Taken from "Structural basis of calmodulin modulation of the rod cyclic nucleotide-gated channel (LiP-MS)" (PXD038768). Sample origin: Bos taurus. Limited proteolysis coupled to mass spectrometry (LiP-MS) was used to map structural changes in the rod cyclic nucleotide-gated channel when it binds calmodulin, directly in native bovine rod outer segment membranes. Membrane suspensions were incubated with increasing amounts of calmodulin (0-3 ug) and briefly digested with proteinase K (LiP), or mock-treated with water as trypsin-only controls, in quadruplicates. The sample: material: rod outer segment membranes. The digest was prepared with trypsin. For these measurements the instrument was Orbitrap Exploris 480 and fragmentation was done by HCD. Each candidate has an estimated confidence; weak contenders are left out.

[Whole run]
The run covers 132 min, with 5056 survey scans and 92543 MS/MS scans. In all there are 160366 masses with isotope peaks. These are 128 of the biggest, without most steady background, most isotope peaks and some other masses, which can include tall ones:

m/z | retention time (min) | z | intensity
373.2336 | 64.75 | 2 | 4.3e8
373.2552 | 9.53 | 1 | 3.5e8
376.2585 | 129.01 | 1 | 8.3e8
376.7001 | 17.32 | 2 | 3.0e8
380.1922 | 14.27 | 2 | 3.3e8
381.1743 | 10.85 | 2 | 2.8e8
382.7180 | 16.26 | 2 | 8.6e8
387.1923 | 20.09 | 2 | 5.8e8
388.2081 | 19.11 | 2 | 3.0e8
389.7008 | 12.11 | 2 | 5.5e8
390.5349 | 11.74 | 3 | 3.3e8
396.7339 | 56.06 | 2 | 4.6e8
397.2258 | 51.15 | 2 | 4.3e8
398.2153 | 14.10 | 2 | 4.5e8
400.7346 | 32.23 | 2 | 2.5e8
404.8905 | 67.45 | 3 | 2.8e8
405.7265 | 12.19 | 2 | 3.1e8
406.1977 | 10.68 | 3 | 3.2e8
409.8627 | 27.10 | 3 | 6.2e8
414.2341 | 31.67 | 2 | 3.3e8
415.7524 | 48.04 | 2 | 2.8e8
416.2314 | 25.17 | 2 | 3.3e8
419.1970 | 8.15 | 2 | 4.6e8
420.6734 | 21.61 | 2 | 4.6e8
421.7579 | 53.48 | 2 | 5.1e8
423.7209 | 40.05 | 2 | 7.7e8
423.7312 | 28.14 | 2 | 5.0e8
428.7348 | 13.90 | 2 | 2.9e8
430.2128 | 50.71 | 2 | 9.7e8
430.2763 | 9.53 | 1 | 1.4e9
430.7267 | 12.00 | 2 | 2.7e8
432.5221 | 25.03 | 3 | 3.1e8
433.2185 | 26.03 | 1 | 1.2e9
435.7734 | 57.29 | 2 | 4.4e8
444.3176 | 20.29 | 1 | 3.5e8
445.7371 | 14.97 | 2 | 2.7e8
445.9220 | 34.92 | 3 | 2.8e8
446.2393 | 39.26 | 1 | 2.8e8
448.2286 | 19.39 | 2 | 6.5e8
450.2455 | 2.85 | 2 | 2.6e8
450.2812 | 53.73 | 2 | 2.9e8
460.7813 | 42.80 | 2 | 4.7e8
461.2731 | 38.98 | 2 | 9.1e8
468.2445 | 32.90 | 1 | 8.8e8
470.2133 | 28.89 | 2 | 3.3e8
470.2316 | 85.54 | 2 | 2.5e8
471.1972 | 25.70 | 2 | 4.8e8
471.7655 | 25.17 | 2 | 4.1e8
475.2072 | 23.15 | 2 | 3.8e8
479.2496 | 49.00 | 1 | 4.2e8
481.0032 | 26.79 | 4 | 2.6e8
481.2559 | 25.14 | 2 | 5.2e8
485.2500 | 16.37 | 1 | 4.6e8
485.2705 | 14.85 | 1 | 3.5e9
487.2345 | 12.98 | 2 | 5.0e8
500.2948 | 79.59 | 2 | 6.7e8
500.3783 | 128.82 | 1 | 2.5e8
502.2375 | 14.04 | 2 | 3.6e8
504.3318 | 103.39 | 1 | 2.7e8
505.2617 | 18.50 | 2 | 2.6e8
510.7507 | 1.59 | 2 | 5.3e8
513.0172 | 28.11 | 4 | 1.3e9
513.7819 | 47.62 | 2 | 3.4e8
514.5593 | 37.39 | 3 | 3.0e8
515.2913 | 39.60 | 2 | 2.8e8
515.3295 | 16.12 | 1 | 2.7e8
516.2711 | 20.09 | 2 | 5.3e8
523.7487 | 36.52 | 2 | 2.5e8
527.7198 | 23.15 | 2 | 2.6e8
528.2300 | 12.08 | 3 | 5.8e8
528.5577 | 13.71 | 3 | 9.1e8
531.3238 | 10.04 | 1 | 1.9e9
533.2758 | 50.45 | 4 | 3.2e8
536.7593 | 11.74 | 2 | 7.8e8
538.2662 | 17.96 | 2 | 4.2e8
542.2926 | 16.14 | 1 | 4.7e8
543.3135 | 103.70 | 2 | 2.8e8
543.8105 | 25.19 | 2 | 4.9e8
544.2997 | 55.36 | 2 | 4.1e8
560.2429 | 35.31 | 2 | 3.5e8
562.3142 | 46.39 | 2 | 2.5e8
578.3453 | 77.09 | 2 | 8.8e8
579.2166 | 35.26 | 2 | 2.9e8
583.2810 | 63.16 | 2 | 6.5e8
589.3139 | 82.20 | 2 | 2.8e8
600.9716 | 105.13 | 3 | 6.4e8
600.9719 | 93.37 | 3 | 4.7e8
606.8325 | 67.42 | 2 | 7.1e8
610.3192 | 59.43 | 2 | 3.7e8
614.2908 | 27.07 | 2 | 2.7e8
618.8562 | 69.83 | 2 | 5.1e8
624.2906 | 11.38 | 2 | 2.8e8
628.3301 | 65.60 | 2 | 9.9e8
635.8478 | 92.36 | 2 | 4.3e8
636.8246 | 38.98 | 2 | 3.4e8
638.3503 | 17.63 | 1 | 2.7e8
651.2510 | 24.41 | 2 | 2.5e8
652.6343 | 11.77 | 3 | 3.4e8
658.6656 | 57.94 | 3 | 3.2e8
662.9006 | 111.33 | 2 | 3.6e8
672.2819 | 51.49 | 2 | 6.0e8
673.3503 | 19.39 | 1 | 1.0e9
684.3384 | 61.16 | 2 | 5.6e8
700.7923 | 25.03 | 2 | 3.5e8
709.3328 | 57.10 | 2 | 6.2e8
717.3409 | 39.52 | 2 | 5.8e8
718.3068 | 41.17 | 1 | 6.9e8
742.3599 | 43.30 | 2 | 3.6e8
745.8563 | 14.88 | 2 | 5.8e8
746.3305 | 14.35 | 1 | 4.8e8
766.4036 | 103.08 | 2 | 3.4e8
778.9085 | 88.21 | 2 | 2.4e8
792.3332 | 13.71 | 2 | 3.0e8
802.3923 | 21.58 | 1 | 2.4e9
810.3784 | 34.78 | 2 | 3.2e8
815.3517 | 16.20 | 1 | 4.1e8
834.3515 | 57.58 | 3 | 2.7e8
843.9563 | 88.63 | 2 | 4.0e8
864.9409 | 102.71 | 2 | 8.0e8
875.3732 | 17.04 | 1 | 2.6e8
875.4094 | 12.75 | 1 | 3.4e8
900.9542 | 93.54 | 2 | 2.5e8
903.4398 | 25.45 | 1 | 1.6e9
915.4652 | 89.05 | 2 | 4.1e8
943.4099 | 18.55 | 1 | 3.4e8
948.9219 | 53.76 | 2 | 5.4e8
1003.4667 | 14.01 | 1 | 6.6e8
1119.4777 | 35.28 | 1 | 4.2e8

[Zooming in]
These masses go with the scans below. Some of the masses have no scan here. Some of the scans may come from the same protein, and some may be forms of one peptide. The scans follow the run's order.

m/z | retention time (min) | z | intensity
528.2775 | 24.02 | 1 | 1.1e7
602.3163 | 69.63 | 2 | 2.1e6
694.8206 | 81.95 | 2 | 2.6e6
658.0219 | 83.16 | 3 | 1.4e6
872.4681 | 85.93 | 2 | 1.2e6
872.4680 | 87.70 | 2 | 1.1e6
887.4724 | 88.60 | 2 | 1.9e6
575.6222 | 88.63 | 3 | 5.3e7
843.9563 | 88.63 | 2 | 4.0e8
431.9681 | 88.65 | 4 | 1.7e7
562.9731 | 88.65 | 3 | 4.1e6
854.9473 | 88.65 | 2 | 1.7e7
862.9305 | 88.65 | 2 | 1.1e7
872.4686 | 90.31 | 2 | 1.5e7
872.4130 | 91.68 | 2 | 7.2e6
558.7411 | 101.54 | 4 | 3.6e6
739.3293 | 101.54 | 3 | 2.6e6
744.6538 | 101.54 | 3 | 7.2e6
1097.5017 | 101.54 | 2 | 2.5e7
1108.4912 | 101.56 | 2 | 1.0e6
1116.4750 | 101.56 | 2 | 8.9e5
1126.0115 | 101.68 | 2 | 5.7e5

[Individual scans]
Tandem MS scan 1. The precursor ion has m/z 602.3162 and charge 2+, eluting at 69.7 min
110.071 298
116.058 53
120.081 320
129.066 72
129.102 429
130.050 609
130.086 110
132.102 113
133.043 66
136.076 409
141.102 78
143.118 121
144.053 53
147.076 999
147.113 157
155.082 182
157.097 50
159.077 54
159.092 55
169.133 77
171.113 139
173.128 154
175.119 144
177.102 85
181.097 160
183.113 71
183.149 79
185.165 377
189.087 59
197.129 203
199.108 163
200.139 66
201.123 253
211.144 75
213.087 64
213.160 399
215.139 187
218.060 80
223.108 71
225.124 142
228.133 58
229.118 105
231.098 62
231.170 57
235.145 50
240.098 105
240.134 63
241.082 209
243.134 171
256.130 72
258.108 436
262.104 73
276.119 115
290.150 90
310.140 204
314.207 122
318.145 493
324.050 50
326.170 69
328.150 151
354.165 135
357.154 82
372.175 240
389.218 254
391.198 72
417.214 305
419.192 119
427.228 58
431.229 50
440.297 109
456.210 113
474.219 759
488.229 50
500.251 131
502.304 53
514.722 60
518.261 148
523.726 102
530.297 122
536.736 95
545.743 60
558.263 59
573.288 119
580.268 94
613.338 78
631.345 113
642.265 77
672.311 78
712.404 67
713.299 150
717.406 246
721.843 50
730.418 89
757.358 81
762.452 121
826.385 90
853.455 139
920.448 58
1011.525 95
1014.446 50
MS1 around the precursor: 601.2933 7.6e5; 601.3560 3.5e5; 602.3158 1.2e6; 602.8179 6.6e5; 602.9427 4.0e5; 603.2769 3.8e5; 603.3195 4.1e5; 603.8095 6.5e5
Plausible peptides:
- LVTPGYVPTEQ: 0.99
From: Guanine nucleotide-binding protein G(t) subunit alpha-1 (GNAT1, P04695)
Fragment assignments: 147.08 -> y1, 276.12 -> y2, 474.22 -> y4, 573.29 -> y5, 213.16 -> b2, 314.21 -> b3, 631.35 -> b6, 730.42 -> b7, 129.07 -> y1-H2O, 130.05 -> y1-NH3, 258.11 -> y2-H2O, 456.21 -> y4-H2O, 613.34 -> b6-H2O, 712.40 -> b7-H2O, 185.17 -> a2, 256.13 -> int. TPG, 310.14 -> int. PTE-H2O, 318.15 -> int. PGY, 328.15 -> int. PTE, 417.21 -> int. PGYV, 419.19 -> int. TPGY, 136.08 -> imm. Y

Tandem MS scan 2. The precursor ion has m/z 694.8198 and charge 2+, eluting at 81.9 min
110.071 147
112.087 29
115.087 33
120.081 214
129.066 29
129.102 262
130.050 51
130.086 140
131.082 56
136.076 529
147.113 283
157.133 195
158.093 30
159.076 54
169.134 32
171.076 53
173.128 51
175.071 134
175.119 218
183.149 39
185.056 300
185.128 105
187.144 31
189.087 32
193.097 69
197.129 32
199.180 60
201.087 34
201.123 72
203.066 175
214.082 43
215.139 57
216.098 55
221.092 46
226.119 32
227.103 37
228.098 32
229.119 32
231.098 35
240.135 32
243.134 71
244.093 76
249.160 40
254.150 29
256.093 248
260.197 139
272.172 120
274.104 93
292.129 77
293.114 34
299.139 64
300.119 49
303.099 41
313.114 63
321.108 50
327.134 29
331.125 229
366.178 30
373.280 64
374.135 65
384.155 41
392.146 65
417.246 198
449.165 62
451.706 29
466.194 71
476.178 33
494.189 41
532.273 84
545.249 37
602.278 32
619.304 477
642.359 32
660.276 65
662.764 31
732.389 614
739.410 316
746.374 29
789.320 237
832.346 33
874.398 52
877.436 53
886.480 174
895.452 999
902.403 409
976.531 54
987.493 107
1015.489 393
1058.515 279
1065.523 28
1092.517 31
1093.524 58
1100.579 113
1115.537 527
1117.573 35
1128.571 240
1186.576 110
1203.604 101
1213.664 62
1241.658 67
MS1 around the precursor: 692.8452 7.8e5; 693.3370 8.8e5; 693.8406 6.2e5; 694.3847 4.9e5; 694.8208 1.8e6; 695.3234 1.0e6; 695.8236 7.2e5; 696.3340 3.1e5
Plausible peptides:
- DSAGYYLSDLER: 0.99
From: Guanine nucleotide-binding protein G(t) subunit alpha-1 (GNAT1, P04695)
Fragment assignments: 175.12 -> y1, 417.25 -> y3, 532.27 -> y4, 619.30 -> y5, 732.39 -> y6, 895.45 -> y7, 1058.52 -> y8, 1115.54 -> y9, 1186.58 -> y10, 203.07 -> b2, 274.10 -> b3, 331.13 -> b4, 494.19 -> b5, 158.09 -> y1-NH3, 602.28 -> y5-NH3, 877.44 -> y7-H2O, 185.06 -> b2-H2O, 256.09 -> b3-H2O, 313.11 -> b4-H2O, 476.18 -> b5-H2O, 175.07 -> a2, 466.19 -> a5, 129.07 -> int. AG, 131.08 -> int. SA-CO, 159.08 -> int. SA, 173.13 -> int. LS-CO, 193.10 -> int. GY-CO, 201.12 -> int. LS, 215.14 -> int. LE-CO, 216.10 -> int. SAG, 221.09 -> int. GY, 229.12 -> int. DL, 243.13 -> int. LE, 292.13 -> int. AGY, 299.14 -> int. YY-CO, 327.13 -> int. YY, 384.16 -> int. GYY, 112.09 -> imm. R-NH3, 136.08 -> imm. Y

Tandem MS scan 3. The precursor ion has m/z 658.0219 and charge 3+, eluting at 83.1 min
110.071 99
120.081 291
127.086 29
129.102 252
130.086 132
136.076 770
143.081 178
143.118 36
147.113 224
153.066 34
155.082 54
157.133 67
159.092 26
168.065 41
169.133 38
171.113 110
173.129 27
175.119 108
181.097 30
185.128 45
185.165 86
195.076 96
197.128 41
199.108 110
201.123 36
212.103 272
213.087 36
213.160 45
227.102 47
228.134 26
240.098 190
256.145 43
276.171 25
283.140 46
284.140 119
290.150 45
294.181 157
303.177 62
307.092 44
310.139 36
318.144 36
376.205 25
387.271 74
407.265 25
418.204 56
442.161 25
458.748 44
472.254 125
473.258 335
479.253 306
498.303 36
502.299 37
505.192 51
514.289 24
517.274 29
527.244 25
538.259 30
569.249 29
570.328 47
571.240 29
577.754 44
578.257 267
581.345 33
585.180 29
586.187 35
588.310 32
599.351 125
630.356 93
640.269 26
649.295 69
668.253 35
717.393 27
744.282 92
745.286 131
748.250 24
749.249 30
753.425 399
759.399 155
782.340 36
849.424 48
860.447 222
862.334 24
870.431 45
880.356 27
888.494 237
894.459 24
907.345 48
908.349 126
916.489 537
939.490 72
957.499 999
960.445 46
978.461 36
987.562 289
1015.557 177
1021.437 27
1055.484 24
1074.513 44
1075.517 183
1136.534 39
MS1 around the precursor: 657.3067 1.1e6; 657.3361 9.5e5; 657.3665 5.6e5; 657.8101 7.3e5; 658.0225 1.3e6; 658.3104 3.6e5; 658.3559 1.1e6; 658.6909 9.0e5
Plausible peptides:
- ERLVTPGYVPTEQDVLR: 0.99
From: Guanine nucleotide-binding protein G(t) subunit alpha-1 (GNAT1, P04695)
Fragment assignments: 175.12 -> y1, 387.27 -> y3, 502.30 -> y4, 630.36 -> y5, 759.40 -> y6, 860.45 -> y7, 957.50 -> y8, 479.25 -> y8(2+), 498.30 -> b4, 599.35 -> b5, 753.43 -> b7, 916.49 -> b8, 458.75 -> b8(2+), 1015.56 -> b9, 939.49 -> y8-H2O, 581.35 -> b5-H2O, 888.49 -> a8, 987.56 -> a9, 318.14 -> int. PGY, 136.08 -> imm. Y

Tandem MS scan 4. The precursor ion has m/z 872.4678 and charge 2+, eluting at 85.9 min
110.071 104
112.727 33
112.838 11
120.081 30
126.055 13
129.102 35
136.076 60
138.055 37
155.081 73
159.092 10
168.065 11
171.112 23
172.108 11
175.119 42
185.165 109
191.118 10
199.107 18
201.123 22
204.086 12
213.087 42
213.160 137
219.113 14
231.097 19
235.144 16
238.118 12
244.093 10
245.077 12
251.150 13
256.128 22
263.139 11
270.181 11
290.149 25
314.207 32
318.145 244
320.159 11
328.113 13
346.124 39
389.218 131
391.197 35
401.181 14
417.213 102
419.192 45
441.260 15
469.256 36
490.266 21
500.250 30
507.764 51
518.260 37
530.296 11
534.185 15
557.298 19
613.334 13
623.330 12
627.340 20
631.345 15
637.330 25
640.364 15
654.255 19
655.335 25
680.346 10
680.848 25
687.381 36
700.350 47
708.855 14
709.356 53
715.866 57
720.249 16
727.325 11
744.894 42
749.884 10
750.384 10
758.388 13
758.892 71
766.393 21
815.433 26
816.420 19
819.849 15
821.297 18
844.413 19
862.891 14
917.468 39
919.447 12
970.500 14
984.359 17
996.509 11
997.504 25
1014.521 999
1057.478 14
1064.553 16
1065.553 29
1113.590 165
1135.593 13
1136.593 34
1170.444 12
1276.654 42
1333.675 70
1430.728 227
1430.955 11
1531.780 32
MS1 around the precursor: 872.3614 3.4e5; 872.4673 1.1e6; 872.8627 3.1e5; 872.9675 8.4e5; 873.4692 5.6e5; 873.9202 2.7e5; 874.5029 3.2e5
Compared with scan 1, the neutral mass is about 540.30 Da heavier. Recurring here: scan 1's b2, b3 and b6. Shifted by that mass: that scan's y1 to 687.38 (y5 here), y2 to 816.42 (y6 here), y4 to 1014.52 (y8 here), y5 to 1113.59 (y9 here).
Plausible peptides:
- LVTPGYVPTEQD(cam)VLR: 0.65
- anything else: 0.35
From: Guanine nucleotide-binding protein G(t) subunit alpha-1 (GNAT1, P04695), if the peptide is right
Fragment assignments: 175.12 -> y1, 687.38 -> y5, 816.42 -> y6, 917.47 -> y7, 1014.52 -> y8, 507.76 -> y8(2+), 1113.59 -> y9, 557.30 -> y9(2+), 1276.65 -> y10, 1333.68 -> y11, 1430.73 -> y12, 715.87 -> y12(2+), 1531.78 -> y13, 766.39 -> y13(2+), 213.16 -> b2, 314.21 -> b3, 631.35 -> b6, 996.51 -> y8-H2O, 997.50 -> y8-NH3, 613.33 -> b6-H2O, 185.17 -> a2, 155.08 -> int. PG, 171.11 -> int. TP-CO, 199.11 -> int. TP, 201.12 -> int. VT, 213.09 -> int. TE-H2O, 231.10 -> int. TE, 235.14 -> int. YV-CO, 238.12 -> int. TPG-H2O, 256.13 -> int. TPG, 263.14 -> int. YV, 318.15 -> int. PGY, 320.16 -> int. GYV, 417.21 -> int. PGYV, 419.19 -> int. TPGY, 727.33 -> int. PTEQD(cam)V, 136.08 -> imm. Y

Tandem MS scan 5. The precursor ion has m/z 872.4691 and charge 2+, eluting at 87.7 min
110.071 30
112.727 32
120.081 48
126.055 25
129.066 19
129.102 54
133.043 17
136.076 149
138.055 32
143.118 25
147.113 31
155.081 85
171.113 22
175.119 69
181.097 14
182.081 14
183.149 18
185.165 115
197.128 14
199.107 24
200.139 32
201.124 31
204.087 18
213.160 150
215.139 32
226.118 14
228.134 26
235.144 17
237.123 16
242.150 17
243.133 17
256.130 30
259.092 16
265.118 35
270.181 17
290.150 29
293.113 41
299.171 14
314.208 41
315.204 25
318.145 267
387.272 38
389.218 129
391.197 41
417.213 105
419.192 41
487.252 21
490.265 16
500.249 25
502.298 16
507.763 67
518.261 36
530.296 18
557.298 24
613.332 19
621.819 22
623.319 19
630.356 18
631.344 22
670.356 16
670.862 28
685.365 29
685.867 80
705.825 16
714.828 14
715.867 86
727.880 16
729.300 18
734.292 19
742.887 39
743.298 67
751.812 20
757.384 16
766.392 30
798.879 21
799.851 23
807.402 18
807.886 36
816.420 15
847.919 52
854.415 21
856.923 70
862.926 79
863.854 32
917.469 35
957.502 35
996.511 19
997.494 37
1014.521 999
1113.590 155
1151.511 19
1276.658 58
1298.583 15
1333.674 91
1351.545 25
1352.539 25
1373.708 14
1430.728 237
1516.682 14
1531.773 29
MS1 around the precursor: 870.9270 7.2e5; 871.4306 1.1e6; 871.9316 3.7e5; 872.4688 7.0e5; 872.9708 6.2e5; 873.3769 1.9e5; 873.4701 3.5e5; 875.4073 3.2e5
Compared with scan 3, the neutral mass is about 228.12 Da lighter. Recurring here: scan 3's y1, y3, y4 and y5.
Plausible peptides:
- LVTPGYVPTE(cam)QDVLR: 0.85
- anything else: 0.15
From: Guanine nucleotide-binding protein G(t) subunit alpha-1 (GNAT1, P04695)
Fragment assignments: 175.12 -> y1, 387.27 -> y3, 502.30 -> y4, 630.36 -> y5, 816.42 -> y6, 917.47 -> y7, 1014.52 -> y8, 507.76 -> y8(2+), 1113.59 -> y9, 557.30 -> y9(2+), 1276.66 -> y10, 1333.67 -> y11, 1430.73 -> y12, 715.87 -> y12(2+), 1531.77 -> y13, 766.39 -> y13(2+), 213.16 -> b2, 314.21 -> b3, 631.34 -> b6, 996.51 -> y8-H2O, 997.49 -> y8-NH3, 757.38 -> y13-H2O(2+), 613.33 -> b6-H2O, 185.17 -> a2, 155.08 -> int. PG, 171.11 -> int. TP-CO, 181.10 -> int. TP-H2O, 197.13 -> int. VP, 199.11 -> int. TP, 201.12 -> int. VT, 256.13 -> int. TPG, 318.15 -> int. PGY, 417.21 -> int. PGYV, 419.19 -> int. TPGY, 136.08 -> imm. Y

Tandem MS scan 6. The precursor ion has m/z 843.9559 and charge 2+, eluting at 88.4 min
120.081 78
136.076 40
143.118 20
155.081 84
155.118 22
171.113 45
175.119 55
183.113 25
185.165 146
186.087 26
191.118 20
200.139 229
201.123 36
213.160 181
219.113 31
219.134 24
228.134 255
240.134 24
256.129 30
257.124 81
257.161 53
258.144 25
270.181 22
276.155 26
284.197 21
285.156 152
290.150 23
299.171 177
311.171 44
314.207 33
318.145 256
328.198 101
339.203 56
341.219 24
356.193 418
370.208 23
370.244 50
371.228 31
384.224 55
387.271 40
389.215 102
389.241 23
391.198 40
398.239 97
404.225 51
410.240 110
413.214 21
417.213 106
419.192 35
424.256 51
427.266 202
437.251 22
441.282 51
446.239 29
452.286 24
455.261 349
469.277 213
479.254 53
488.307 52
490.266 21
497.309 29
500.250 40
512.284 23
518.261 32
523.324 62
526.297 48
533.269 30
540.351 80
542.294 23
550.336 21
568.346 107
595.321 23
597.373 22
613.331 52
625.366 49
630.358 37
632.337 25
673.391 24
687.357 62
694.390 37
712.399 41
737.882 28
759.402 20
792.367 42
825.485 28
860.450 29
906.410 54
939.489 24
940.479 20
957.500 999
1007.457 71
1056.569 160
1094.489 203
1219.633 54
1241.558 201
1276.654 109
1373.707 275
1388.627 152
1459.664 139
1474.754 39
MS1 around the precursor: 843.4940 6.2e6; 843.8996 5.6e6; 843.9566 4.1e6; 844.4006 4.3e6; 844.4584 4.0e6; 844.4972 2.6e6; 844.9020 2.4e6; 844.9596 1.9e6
Against scan 5, the neutral mass is about 57.03 Da lighter. The peaks in common include scan 5's b2, b3, y1, y3 and y5. Moved by the same mass, divided by the ion's charge: scan 5's y6 to 759.40, y7 to 860.45, y8 to 957.50, y8(2+) to 479.25, y9 to 1056.57.
Plausible peptides:
- LVTPGYVPTEQDVLR: 0.99
From: Guanine nucleotide-binding protein G(t) subunit alpha-1 (GNAT1, P04695)
Fragment assignments: 175.12 -> y1, 387.27 -> y3, 630.36 -> y5, 759.40 -> y6, 860.45 -> y7, 957.50 -> y8, 479.25 -> y8(2+), 1056.57 -> y9, 1219.63 -> y10, 1276.65 -> y11, 1373.71 -> y12, 687.36 -> y12(2+), 1474.75 -> y13, 737.88 -> y13(2+), 213.16 -> b2, 314.21 -> b3, 370.24 -> y3-NH3, 939.49 -> y8-H2O, 940.48 -> y8-NH3, 613.33 -> b6-H2O, 712.40 -> b7-H2O, 185.17 -> a2, 256.13 -> int. TPG, 318.15 -> int. PGY, 417.21 -> int. PGYV, 419.19 -> int. TPGY, 136.08 -> imm. Y
Likely co-fragmented peptide: NIAFFSTNC(cam)VEGTAR, 2+, precursor 843.90. Ions: 228.13 -> b2, 299.17 -> b3, 404.23 -> y4, 446.24 -> b4, 533.27 -> y5, 632.34 -> y6, 792.37 -> y7, 906.41 -> y8, 1007.46 -> y9, 1094.49 -> y10, 1241.56 -> y11, 1388.63 -> y12, 1459.66 -> y13

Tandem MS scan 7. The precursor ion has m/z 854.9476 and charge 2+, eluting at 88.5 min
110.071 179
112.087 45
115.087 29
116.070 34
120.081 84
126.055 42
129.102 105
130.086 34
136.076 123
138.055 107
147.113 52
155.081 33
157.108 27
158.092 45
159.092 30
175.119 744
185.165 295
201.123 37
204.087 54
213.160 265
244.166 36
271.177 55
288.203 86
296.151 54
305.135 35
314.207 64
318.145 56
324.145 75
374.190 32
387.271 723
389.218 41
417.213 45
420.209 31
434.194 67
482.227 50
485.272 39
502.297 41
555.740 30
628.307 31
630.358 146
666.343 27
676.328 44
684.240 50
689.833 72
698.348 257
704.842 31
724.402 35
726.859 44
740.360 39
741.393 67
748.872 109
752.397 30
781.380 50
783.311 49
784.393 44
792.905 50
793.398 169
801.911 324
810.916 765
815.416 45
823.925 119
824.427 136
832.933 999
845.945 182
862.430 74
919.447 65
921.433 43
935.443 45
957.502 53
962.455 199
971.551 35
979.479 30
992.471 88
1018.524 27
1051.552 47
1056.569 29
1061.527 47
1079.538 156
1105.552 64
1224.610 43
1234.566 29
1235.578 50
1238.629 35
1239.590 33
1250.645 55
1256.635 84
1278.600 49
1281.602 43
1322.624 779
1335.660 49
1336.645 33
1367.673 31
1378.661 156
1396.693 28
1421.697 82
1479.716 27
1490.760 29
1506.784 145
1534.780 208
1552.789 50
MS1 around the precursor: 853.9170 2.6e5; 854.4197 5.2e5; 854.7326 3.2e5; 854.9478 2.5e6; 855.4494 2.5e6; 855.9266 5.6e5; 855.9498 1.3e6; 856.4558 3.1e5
Against scan 6, this peptide measures about 21.98 Da heavier. Shared peaks include scan 6's b2, b3, y1, y3 and y5. Moved by the same mass, divided by the ion's charge: that scan's y6 to 781.38, y8 to 979.48, y12(2+) to 698.35, y13(2+) to 748.87.
Plausible peptides:
- LVTPGYVPTEQDVLR, carrying a sodium ion in place of a proton (+21.982 Da) at an undetermined site: 0.90
From: Guanine nucleotide-binding protein G(t) subunit alpha-1 (GNAT1, P04695)
Fragment assignments: 175.12 -> y1, 288.20 -> y2, 387.27 -> y3, 502.30 -> y4, 630.36 -> y5, 781.38 -> y6, 979.48 -> y8, 698.35 -> y12(2+), 748.87 -> y13(2+), 213.16 -> b2, 314.21 -> b3, 1079.54 -> b10, 1322.62 -> b12, 1421.70 -> b13, 1534.78 -> b14, 157.11 -> y1-H2O, 158.09 -> y1-NH3, 271.18 -> y2-NH3, 485.27 -> y4-NH3, 962.46 -> y8-NH3, 1281.60 -> y11-NH3, 1378.66 -> y12-NH3, 689.83 -> y12-NH3(2+), 1479.72 -> y13-NH3, 740.36 -> y13-NH3(2+), 1061.53 -> b10-H2O, 185.17 -> a2, 1506.78 -> a14, 845.95 -> p-H2O(2+), 155.08 -> int. PG, 201.12 -> int. VT, 318.15 -> int. PGY, 417.21 -> int. PGYV, 112.09 -> imm. R-NH3, 136.08 -> imm. Y

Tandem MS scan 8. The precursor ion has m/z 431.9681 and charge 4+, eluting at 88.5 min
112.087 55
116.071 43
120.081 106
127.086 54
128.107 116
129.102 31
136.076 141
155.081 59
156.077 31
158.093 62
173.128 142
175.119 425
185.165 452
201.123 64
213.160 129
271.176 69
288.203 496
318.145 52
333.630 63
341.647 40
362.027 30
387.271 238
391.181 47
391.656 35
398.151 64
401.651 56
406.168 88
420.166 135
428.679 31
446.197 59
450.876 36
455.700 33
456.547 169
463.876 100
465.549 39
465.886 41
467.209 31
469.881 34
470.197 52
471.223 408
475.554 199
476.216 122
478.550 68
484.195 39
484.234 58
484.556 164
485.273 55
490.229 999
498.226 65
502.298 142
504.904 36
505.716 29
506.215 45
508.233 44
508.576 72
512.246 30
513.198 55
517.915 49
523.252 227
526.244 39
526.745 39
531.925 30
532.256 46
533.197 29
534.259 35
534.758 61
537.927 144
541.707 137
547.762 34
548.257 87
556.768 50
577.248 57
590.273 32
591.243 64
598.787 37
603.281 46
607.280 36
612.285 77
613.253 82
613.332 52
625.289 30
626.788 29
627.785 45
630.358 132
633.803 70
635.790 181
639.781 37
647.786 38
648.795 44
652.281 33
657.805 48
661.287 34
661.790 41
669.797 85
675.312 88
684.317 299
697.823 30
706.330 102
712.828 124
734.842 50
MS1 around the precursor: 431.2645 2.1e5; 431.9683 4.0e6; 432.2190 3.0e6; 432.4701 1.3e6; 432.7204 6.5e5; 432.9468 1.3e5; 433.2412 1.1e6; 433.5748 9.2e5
Compared with scan 5, this peptide measures about 19.08 Da lighter. Recurring here: scan 5's b2, y1, y3, y4 and y5. Shifted by that mass, divided by the ion's charge: that scan's y8(2+) to 498.23, y9(2+) to 547.76, y12(2+) to 706.33.
Plausible peptides:
- LVTPGYVPTEQDVLR + a calcium ion in place of two protons (+37.947 Da) (site open): 0.90
From: Guanine nucleotide-binding protein G(t) subunit alpha-1 (GNAT1, P04695)
Fragment assignments: 175.12 -> y1, 288.20 -> y2, 387.27 -> y3, 502.30 -> y4, 630.36 -> y5, 498.23 -> y8(2+), 547.76 -> y9(2+), 657.81 -> y11(2+), 706.33 -> y12(2+), 213.16 -> b2, 158.09 -> y1-NH3, 271.18 -> y2-NH3, 485.27 -> y4-NH3, 648.80 -> y11-H2O(2+), 697.82 -> y12-NH3(2+), 613.33 -> b6-H2O, 185.17 -> a2, 318.15 -> int. PGY, 112.09 -> imm. R-NH3, 136.08 -> imm. Y

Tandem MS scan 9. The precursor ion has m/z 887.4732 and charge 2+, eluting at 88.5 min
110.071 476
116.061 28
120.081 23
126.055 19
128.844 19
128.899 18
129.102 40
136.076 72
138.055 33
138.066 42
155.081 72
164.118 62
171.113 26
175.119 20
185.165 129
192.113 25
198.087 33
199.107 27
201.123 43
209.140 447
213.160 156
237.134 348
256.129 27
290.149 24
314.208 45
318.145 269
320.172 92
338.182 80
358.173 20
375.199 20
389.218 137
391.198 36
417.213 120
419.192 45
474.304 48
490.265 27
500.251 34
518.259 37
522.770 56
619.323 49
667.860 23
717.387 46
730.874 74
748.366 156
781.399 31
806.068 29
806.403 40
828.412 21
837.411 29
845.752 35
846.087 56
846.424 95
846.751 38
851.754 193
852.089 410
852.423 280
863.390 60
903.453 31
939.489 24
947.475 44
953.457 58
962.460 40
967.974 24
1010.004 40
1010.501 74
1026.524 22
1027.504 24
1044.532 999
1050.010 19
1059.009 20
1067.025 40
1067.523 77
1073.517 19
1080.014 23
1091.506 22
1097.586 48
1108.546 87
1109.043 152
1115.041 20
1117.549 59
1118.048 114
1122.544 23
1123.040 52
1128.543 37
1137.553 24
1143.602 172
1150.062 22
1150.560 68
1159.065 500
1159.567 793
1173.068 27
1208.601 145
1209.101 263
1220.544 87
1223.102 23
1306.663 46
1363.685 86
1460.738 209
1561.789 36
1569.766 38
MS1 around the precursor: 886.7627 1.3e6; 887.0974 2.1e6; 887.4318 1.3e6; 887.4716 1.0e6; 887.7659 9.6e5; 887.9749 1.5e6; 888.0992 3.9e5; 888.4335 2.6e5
Compared with scan 5, this peptide measures about 30.01 Da heavier. The peaks in common include scan 5's b2 and b3. Moved by the same mass, divided by the ion's charge: scan 5's y6 to 846.42 (y7 here), y7 to 947.48 (y8 here), y8 to 1044.53 (y9 here), y8(2+) to 522.77 (y9(2+) here), y9 to 1143.60 (y10 here).
Plausible peptides:
- LVTPGYVPTEQDVLRS: 0.99
From: Guanine nucleotide-binding protein G(t) subunit alpha-1 (GNAT1, P04695)
Fragment assignments: 474.30 -> y4, 717.39 -> y6, 846.42 -> y7, 947.48 -> y8, 1044.53 -> y9, 522.77 -> y9(2+), 1143.60 -> y10, 1306.66 -> y11, 1363.69 -> y12, 1460.74 -> y13, 730.87 -> y13(2+), 1561.79 -> y14, 781.40 -> y14(2+), 213.16 -> b2, 314.21 -> b3, 1026.52 -> y9-H2O, 1027.50 -> y9-NH3, 185.17 -> a2, 256.13 -> int. TPG, 318.15 -> int. PGY, 417.21 -> int. PGYV, 419.19 -> int. TPGY, 136.08 -> imm. Y

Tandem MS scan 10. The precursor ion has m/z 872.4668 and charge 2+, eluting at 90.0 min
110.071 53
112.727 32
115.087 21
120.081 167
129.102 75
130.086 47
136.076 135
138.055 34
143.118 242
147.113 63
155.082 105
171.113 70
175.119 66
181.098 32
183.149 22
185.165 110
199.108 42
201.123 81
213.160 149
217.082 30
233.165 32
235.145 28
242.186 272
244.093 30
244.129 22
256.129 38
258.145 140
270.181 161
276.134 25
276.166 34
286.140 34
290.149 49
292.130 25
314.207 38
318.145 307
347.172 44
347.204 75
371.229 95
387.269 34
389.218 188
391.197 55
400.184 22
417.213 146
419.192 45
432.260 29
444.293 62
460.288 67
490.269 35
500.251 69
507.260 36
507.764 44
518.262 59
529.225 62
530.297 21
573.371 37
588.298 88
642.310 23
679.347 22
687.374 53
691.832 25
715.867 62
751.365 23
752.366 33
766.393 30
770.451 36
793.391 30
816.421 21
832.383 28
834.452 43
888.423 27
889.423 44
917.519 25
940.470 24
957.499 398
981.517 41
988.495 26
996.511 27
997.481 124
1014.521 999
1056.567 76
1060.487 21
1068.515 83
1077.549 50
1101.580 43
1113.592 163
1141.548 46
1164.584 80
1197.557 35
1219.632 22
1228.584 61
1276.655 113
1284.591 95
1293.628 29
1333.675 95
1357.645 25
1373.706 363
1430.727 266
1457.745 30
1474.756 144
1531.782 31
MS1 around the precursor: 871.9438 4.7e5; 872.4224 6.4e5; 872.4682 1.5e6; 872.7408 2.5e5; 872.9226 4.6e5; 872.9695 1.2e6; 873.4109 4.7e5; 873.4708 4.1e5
The same precursor as scan 5, but 2 min later. A modification may sit on another residue here, which would move the fragments between the two sites. Recurring here: scan 5's y8(2+), y9, y10, y11, y12, y12(2+), y13 and y13(2+).
Plausible peptides:
- LVTPGYVPTEQD(cam)VLR: 0.65
- anything else: 0.35
From: Guanine nucleotide-binding protein G(t) subunit alpha-1 (GNAT1, P04695), if the peptide is right
Fragment assignments: 175.12 -> y1, 387.27 -> y3, 687.37 -> y5, 816.42 -> y6, 1014.52 -> y8, 507.76 -> y8(2+), 1113.59 -> y9, 1276.66 -> y10, 1333.68 -> y11, 1430.73 -> y12, 715.87 -> y12(2+), 1531.78 -> y13, 766.39 -> y13(2+), 213.16 -> b2, 314.21 -> b3, 996.51 -> y8-H2O, 185.17 -> a2, 256.13 -> int. TPG, 318.15 -> int. PGY, 400.18 -> int. QD(cam)V, 417.21 -> int. PGYV, 419.19 -> int. TPGY, 529.23 -> int. EQD(cam)V, 136.08 -> imm. Y

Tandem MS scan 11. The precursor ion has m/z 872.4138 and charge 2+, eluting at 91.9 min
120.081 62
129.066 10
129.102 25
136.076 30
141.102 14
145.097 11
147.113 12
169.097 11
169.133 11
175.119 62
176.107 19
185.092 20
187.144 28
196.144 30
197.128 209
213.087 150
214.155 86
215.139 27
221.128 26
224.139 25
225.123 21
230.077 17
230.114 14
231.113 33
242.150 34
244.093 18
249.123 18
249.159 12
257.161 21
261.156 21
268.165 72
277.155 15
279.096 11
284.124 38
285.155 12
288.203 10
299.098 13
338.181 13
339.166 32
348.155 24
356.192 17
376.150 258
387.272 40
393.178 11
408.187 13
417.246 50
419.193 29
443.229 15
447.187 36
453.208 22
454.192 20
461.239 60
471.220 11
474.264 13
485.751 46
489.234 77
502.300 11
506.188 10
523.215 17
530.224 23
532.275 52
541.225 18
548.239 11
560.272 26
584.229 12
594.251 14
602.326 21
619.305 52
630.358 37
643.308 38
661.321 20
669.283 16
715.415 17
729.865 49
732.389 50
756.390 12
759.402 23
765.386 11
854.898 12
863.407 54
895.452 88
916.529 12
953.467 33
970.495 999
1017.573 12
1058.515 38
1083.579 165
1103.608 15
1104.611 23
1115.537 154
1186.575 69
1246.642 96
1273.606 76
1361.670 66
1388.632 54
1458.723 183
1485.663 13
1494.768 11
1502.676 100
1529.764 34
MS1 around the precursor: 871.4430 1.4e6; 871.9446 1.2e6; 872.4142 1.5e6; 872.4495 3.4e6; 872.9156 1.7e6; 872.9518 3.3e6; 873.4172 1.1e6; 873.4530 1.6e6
Relative to scan 2, this peptide measures about 355.19 Da heavier. Shared peaks include scan 2's y3, y4, y5, y6, y7, y8, y9 and y10.
Plausible peptides:
- QLNDSAGYYLSDLER: 0.99
From: Guanine nucleotide-binding protein G(t) subunit alpha-1 (GNAT1, P04695)
Fragment assignments: 175.12 -> y1, 417.25 -> y3, 532.28 -> y4, 619.31 -> y5, 732.39 -> y6, 895.45 -> y7, 1058.52 -> y8, 1115.54 -> y9, 1186.58 -> y10, 1273.61 -> y11, 1388.63 -> y12, 1502.68 -> y13, 242.15 -> b2, 356.19 -> b3, 471.22 -> b4, 224.14 -> b2-H2O, 225.12 -> b2-NH3, 338.18 -> b3-H2O, 339.17 -> b3-NH3, 453.21 -> b4-H2O, 454.19 -> b4-NH3, 541.23 -> b5-NH3, 669.28 -> b7-NH3, 214.16 -> a2, 863.41 -> p-H2O(2+), 136.08 -> imm. Y

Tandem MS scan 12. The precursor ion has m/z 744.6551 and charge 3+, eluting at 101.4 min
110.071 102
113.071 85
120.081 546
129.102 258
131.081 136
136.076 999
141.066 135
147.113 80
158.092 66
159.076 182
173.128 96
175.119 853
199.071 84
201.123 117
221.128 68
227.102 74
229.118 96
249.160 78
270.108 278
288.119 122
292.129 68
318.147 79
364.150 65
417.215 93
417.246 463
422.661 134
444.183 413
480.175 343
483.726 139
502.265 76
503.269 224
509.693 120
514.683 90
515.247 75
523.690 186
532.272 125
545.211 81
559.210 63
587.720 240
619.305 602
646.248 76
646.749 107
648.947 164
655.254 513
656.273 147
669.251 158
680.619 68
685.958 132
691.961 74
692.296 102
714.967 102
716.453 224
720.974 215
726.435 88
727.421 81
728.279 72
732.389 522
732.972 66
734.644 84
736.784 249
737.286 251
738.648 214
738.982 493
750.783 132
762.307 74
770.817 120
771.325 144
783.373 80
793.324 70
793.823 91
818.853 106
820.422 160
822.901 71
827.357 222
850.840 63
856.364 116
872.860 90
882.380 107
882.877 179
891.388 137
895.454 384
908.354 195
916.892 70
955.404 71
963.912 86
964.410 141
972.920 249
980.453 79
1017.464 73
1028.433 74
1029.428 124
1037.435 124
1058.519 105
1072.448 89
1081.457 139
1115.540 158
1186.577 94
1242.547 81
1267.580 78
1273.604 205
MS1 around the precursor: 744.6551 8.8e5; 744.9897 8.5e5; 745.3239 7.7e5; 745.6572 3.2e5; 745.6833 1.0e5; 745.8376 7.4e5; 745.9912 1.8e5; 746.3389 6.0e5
Relative to scan 11, the neutral mass is about 488.13 Da heavier. The peaks in common include that scan's y4, y5, y6, y7, y8, y9, y10 and y11.
Plausible peptides:
- ASEYQLNDSAGYYLSDLER + a potassium ion in place of a proton (+37.956 Da) (site open): 0.90
From: Guanine nucleotide-binding protein G(t) subunit alpha-1 (GNAT1, P04695)
Fragment assignments: 175.12 -> y1, 417.25 -> y3, 532.27 -> y4, 619.31 -> y5, 732.39 -> y6, 895.45 -> y7, 1058.52 -> y8, 1115.54 -> y9, 1186.58 -> y10, 1273.60 -> y11, 770.82 -> y13(2+), 827.36 -> y14(2+), 891.39 -> y15(2+), 972.92 -> y16(2+), 648.95 -> y16(3+), 1037.44 -> y17(2+), 691.96 -> y17(3+), 720.97 -> y18(3+), 159.08 -> b2, 288.12 -> b3, 158.09 -> y1-NH3, 515.25 -> y4-NH3, 762.31 -> y13-NH3(2+), 818.85 -> y14-NH3(2+), 882.38 -> y15-H2O(2+), 882.88 -> y15-NH3(2+), 963.91 -> y16-H2O(2+), 964.41 -> y16-NH3(2+), 1028.43 -> y17-H2O(2+), 1072.45 -> y18-NH3(2+), 141.07 -> b2-H2O, 270.11 -> b3-H2O, 131.08 -> a2, 738.65 -> p-H2O(3+), 738.98 -> p-NH3(3+), 173.13 -> int. LS-CO, 201.12 -> int. LS, 229.12 -> int. DL, 292.13 -> int. YQ, 136.08 -> imm. Y, 692.30 -> y17(3+) isotope, 771.33 -> y13(2+) isotope

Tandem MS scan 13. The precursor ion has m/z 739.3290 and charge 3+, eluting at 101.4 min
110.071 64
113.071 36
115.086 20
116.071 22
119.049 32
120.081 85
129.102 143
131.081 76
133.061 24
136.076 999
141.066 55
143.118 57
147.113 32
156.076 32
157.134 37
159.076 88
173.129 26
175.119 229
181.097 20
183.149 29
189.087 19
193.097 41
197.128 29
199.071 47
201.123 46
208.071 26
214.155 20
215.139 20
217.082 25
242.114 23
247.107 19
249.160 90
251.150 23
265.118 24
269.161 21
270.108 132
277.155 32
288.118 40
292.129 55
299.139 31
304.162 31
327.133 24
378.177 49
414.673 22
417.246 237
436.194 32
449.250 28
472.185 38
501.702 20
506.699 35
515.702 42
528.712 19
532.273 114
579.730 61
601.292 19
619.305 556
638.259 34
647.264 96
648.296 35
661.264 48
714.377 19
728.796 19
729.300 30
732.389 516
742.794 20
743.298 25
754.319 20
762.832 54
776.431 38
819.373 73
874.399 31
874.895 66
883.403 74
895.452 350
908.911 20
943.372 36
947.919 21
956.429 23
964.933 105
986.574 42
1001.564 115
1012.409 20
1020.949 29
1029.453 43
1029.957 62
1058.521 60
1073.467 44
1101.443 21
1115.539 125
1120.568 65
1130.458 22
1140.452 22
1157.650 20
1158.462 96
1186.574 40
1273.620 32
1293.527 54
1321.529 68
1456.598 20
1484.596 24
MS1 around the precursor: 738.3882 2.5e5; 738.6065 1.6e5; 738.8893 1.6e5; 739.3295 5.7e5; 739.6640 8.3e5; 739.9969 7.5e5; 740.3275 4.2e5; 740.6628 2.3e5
Against scan 12, the neutral mass is about 15.98 Da lighter. Shared peaks include that scan's y3, y4, y5, y6, y7, y8, y9 and y10. Shifted by that mass, divided by the ion's charge: scan 12's y13(2+) to 762.83, y14(2+) to 819.37, y15(2+) to 883.40, y16(2+) to 964.93, y17(2+) to 1029.45.
Plausible peptides:
- ASEYQLNDSAGYYLSDLER and a sodium ion in place of a proton (+21.982 Da), position not fixed by the fragments: 0.90
From: Guanine nucleotide-binding protein G(t) subunit alpha-1 (GNAT1, P04695)
Fragment assignments: 175.12 -> y1, 304.16 -> y2, 417.25 -> y3, 532.27 -> y4, 619.31 -> y5, 732.39 -> y6, 895.45 -> y7, 1058.52 -> y8, 1115.54 -> y9, 1186.57 -> y10, 762.83 -> y13(2+), 819.37 -> y14(2+), 883.40 -> y15(2+), 964.93 -> y16(2+), 1029.45 -> y17(2+), 159.08 -> b2, 288.12 -> b3, 943.37 -> b8, 1101.44 -> b10, 1158.46 -> b11, 1321.53 -> b12, 1484.60 -> b13, 601.29 -> y5-H2O, 714.38 -> y6-H2O, 754.32 -> y13-NH3(2+), 874.40 -> y15-H2O(2+), 874.90 -> y15-NH3(2+), 956.43 -> y16-NH3(2+), 1020.95 -> y17-NH3(2+), 141.07 -> b2-H2O, 270.11 -> b3-H2O, 1140.45 -> b11-H2O, 131.08 -> a2, 1293.53 -> a12, 1456.60 -> a13, 173.13 -> int. LS-CO, 189.09 -> int. SE-CO, 199.07 -> int. SE-H2O, 201.12 -> int. LS, 217.08 -> int. SE, 249.16 -> int. YL-CO, 277.16 -> int. YL, 292.13 -> int. YQ, 299.14 -> int. YY-CO, 327.13 -> int. YY, 136.08 -> imm. Y, 1029.96 -> y17(2+) isotope

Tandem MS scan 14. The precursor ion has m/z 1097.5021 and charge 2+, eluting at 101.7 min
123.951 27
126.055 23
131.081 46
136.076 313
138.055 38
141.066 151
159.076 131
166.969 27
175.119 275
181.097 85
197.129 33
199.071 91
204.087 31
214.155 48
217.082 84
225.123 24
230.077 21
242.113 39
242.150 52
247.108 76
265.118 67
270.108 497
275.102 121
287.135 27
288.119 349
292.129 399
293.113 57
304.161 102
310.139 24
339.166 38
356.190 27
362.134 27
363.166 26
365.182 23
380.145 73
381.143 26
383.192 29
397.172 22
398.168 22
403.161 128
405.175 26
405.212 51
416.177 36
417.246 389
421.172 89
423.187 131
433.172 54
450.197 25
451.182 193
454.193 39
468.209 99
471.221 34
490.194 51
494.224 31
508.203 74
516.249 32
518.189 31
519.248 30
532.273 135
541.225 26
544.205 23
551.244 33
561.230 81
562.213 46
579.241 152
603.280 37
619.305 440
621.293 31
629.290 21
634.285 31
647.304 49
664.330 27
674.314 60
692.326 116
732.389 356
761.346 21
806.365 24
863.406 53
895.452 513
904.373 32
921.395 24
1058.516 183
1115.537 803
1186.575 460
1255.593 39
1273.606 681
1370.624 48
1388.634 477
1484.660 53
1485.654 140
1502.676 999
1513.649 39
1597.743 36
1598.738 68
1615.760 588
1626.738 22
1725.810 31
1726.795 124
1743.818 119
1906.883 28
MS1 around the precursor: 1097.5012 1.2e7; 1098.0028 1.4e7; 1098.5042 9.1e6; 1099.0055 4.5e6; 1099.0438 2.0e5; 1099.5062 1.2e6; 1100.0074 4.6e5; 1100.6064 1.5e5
Against scan 13, the neutral mass is about 21.98 Da lighter. Shared peaks include scan 13's y3, y4, y5, y6, y7, y8, y9 and y10. Moved by the same mass: scan 13's b8 to 921.40.
Plausible peptides:
- ASEYQLNDSAGYYLSDLER: 0.99
From: Guanine nucleotide-binding protein G(t) subunit alpha-1 (GNAT1, P04695)
Fragment assignments: 175.12 -> y1, 304.16 -> y2, 417.25 -> y3, 532.27 -> y4, 619.31 -> y5, 732.39 -> y6, 895.45 -> y7, 1058.52 -> y8, 1115.54 -> y9, 1186.58 -> y10, 1273.61 -> y11, 1388.63 -> y12, 1502.68 -> y13, 1615.76 -> y14, 1743.82 -> y15, 1906.88 -> y16, 159.08 -> b2, 288.12 -> b3, 451.18 -> b4, 579.24 -> b5, 692.33 -> b6, 806.37 -> b7, 921.40 -> b8, 287.14 -> y2-NH3, 1255.59 -> y11-H2O, 1370.62 -> y12-H2O, 1484.66 -> y13-H2O, 1485.65 -> y13-NH3, 1597.74 -> y14-H2O, 1598.74 -> y14-NH3, 1725.81 -> y15-H2O, 1726.80 -> y15-NH3, 863.41 -> y15-H2O(2+), 141.07 -> b2-H2O, 270.11 -> b3-H2O, 433.17 -> b4-H2O, 561.23 -> b5-H2O, 562.21 -> b5-NH3, 674.31 -> b6-H2O, 904.37 -> b8-NH3, 131.08 -> a2, 423.19 -> a4, 551.24 -> a5, 664.33 -> a6, 199.07 -> int. SE-H2O, 214.16 -> int. QL-CO, 217.08 -> int. SE, 230.08 -> int. ND, 242.15 -> int. QL, 265.12 -> int. EY-CO, 275.10 -> int. EY-H2O, 292.13 -> int. YQ, 293.11 -> int. EY, 356.19 -> int. QLN, 362.13 -> int. SEY-H2O, 380.15 -> int. SEY, 403.16 -> int. EYQ-H2O, 405.21 -> int. YQL, 421.17 -> int. EYQ, 471.22 -> int. QLND, 508.20 -> int. SEYQ, 136.08 -> imm. Y

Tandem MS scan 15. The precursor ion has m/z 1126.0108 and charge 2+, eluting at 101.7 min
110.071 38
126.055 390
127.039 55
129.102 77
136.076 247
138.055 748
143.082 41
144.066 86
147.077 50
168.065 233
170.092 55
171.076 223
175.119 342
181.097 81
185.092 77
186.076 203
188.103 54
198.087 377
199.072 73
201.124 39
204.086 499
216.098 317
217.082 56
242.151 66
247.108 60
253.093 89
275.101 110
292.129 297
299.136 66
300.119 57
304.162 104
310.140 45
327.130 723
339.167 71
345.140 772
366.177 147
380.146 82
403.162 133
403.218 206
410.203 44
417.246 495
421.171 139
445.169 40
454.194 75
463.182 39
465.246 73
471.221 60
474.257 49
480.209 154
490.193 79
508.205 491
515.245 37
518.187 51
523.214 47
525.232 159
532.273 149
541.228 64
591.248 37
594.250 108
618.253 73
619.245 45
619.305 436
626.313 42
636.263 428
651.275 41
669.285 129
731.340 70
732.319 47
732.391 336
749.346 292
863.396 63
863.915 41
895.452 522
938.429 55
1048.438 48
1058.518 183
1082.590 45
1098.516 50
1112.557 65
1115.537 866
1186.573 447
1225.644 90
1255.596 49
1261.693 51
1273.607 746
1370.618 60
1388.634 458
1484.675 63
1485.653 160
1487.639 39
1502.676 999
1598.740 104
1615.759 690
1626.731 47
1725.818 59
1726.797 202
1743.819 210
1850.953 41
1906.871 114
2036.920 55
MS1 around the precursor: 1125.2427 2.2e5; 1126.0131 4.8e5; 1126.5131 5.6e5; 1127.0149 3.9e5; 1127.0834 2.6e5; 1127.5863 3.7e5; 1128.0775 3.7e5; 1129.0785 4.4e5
Against scan 14, the neutral mass is about 57.02 Da heavier. The peaks in common include that scan's y9, y10, y11, y12, y13, y14, y15 and y16. Moved by the same mass: that scan's b2 to 216.10, b3 to 345.14, b4 to 508.21, b5 to 636.26, b6 to 749.35.
Plausible peptides:
- (cam)-ASEYQLNDSAGYYLSDLER: 0.70
- anything else: 0.30
From: Guanine nucleotide-binding protein G(t) subunit alpha-1 (GNAT1, P04695), if the peptide is right
Fragment assignments: 175.12 -> y1, 304.16 -> y2, 417.25 -> y3, 532.27 -> y4, 619.31 -> y5, 732.39 -> y6, 895.45 -> y7, 1058.52 -> y8, 1115.54 -> y9, 1186.57 -> y10, 1273.61 -> y11, 1388.63 -> y12, 1502.68 -> y13, 1615.76 -> y14, 1743.82 -> y15, 1906.87 -> y16, 216.10 -> b2, 345.14 -> b3, 508.21 -> b4, 636.26 -> b5, 749.35 -> b6, 863.40 -> b7, 515.25 -> y4-NH3, 1098.52 -> y9-NH3, 1255.60 -> y11-H2O, 1370.62 -> y12-H2O, 1484.68 -> y13-H2O, 1485.65 -> y13-NH3, 1598.74 -> y14-NH3, 1725.82 -> y15-H2O, 1726.80 -> y15-NH3, 198.09 -> b2-H2O, 327.13 -> b3-H2O, 490.19 -> b4-H2O, 618.25 -> b5-H2O, 731.34 -> b6-H2O, 732.32 -> b6-NH3, 188.10 -> a2, 480.21 -> a4, 199.07 -> int. SE-H2O, 201.12 -> int. LS, 217.08 -> int. SE, 242.15 -> int. QL, 292.13 -> int. YQ, 380.15 -> int. SEY, 403.16 -> int. EYQ-H2O, 421.17 -> int. EYQ, 471.22 -> int. QLND, 136.08 -> imm. Y

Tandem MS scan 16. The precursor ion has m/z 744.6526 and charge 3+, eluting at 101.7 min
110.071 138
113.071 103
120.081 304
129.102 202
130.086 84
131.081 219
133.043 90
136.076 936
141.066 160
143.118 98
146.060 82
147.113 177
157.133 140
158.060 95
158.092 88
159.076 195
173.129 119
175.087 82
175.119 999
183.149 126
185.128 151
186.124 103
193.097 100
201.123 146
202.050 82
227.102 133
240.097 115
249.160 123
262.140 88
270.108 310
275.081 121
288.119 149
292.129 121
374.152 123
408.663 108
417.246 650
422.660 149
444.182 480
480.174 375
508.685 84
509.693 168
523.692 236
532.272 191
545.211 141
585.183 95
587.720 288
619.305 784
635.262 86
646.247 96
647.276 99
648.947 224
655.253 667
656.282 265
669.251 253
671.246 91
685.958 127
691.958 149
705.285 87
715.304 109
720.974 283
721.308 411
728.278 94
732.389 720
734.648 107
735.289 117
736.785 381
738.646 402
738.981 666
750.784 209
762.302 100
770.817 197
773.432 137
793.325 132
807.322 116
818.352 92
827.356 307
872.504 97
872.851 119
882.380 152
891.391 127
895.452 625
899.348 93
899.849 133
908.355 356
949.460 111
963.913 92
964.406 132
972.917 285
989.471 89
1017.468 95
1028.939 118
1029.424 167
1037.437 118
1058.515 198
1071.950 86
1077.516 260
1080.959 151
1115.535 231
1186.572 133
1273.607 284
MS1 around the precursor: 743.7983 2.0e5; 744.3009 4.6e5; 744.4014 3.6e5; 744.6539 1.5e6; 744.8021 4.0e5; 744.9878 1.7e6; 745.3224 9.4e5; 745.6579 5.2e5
Relative to scan 14, this peptide measures about 37.95 Da heavier. The peaks in common include that scan's y4, y5, y6, y7, y8, y9, y10 and y11.
Plausible peptides:
- ASEYQLNDSAGYYLSDLER, carrying a calcium ion in place of two protons (+37.947 Da) at an undetermined site: 0.90
From: Guanine nucleotide-binding protein G(t) subunit alpha-1 (GNAT1, P04695)
Fragment assignments: 175.12 -> y1, 417.25 -> y3, 532.27 -> y4, 619.31 -> y5, 732.39 -> y6, 895.45 -> y7, 1058.52 -> y8, 1115.54 -> y9, 1186.57 -> y10, 1273.61 -> y11, 770.82 -> y13(2+), 827.36 -> y14(2+), 891.39 -> y15(2+), 972.92 -> y16(2+), 648.95 -> y16(3+), 1037.44 -> y17(2+), 691.96 -> y17(3+), 1080.96 -> y18(2+), 720.97 -> y18(3+), 159.08 -> b2, 288.12 -> b3, 158.09 -> y1-NH3, 705.29 -> y12-NH3(2+), 762.30 -> y13-NH3(2+), 818.35 -> y14-H2O(2+), 882.38 -> y15-H2O(2+), 963.91 -> y16-H2O(2+), 964.41 -> y16-NH3(2+), 1071.95 -> y18-H2O(2+), 141.07 -> b2-H2O, 270.11 -> b3-H2O, 131.08 -> a2, 738.65 -> p-H2O(3+), 738.98 -> p-NH3(3+), 173.13 -> int. LS-CO, 201.12 -> int. LS, 292.13 -> int. YQ, 136.08 -> imm. Y, 721.31 -> y18(3+) isotope

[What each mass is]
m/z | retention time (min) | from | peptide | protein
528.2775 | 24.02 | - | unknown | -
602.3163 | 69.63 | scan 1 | LVTPGYVPTEQ | GNAT1
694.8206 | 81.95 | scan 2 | DSAGYYLSDLER | GNAT1
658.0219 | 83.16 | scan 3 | ERLVTPGYVPTEQDVLR | GNAT1
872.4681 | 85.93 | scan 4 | LVTPGYVPTEQD(cam)VLR (uncertain) | GNAT1, if the peptide is right
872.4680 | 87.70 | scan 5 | LVTPGYVPTE(cam)QDVLR | GNAT1
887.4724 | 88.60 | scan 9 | LVTPGYVPTEQDVLRS | GNAT1
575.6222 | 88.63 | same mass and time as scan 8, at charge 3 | LVTPGYVPTEQDVLR plus a calcium ion in place of two protons (+37.947 Da), site not determined | GNAT1
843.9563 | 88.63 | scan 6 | LVTPGYVPTEQDVLR | GNAT1
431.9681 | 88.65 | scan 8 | LVTPGYVPTEQDVLR plus a calcium ion in place of two protons (+37.947 Da), site not determined | GNAT1
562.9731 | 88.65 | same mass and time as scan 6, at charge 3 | LVTPGYVPTEQDVLR | GNAT1
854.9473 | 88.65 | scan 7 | LVTPGYVPTEQDVLR with a sodium ion in place of a proton (+21.982 Da); the site is not settled | GNAT1
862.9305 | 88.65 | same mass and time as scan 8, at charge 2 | LVTPGYVPTEQDVLR with a calcium ion in place of two protons (+37.947 Da) (unlocalised) | GNAT1
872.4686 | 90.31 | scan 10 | LVTPGYVPTEQD(cam)VLR (uncertain) | GNAT1, if the peptide is right
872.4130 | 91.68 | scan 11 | QLNDSAGYYLSDLER | GNAT1
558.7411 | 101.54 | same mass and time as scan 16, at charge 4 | ASEYQLNDSAGYYLSDLER, carrying a calcium ion in place of two protons (+37.947 Da) at an undetermined site | GNAT1
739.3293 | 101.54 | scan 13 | ASEYQLNDSAGYYLSDLER with a sodium ion in place of a proton (+21.982 Da); the site is not settled | GNAT1
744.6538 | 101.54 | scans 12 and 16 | ASEYQLNDSAGYYLSDLER with a calcium ion in place of two protons (+37.947 Da); the site is not settled | GNAT1
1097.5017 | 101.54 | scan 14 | ASEYQLNDSAGYYLSDLER | GNAT1
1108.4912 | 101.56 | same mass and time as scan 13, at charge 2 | ASEYQLNDSAGYYLSDLER + a sodium ion in place of a proton (+21.982 Da) (site open) | GNAT1
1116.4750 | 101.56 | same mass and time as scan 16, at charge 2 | ASEYQLNDSAGYYLSDLER with a calcium ion in place of two protons (+37.947 Da) (unlocalised) | GNAT1
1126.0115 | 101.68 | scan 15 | (cam)-ASEYQLNDSAGYYLSDLER (uncertain) | GNAT1, if the peptide is right

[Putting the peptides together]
- Scans 1, 2, 3, 5, 6, 7, 8, 9, 11, 12, 13, 14 and 16: 7 peptides of Guanine nucleotide-binding protein G(t) subunit alpha-1 (GNAT1, P04695). These scans cover residues 139-173 of its 350 residues. Scans 4, 10 and 15 may belong here too.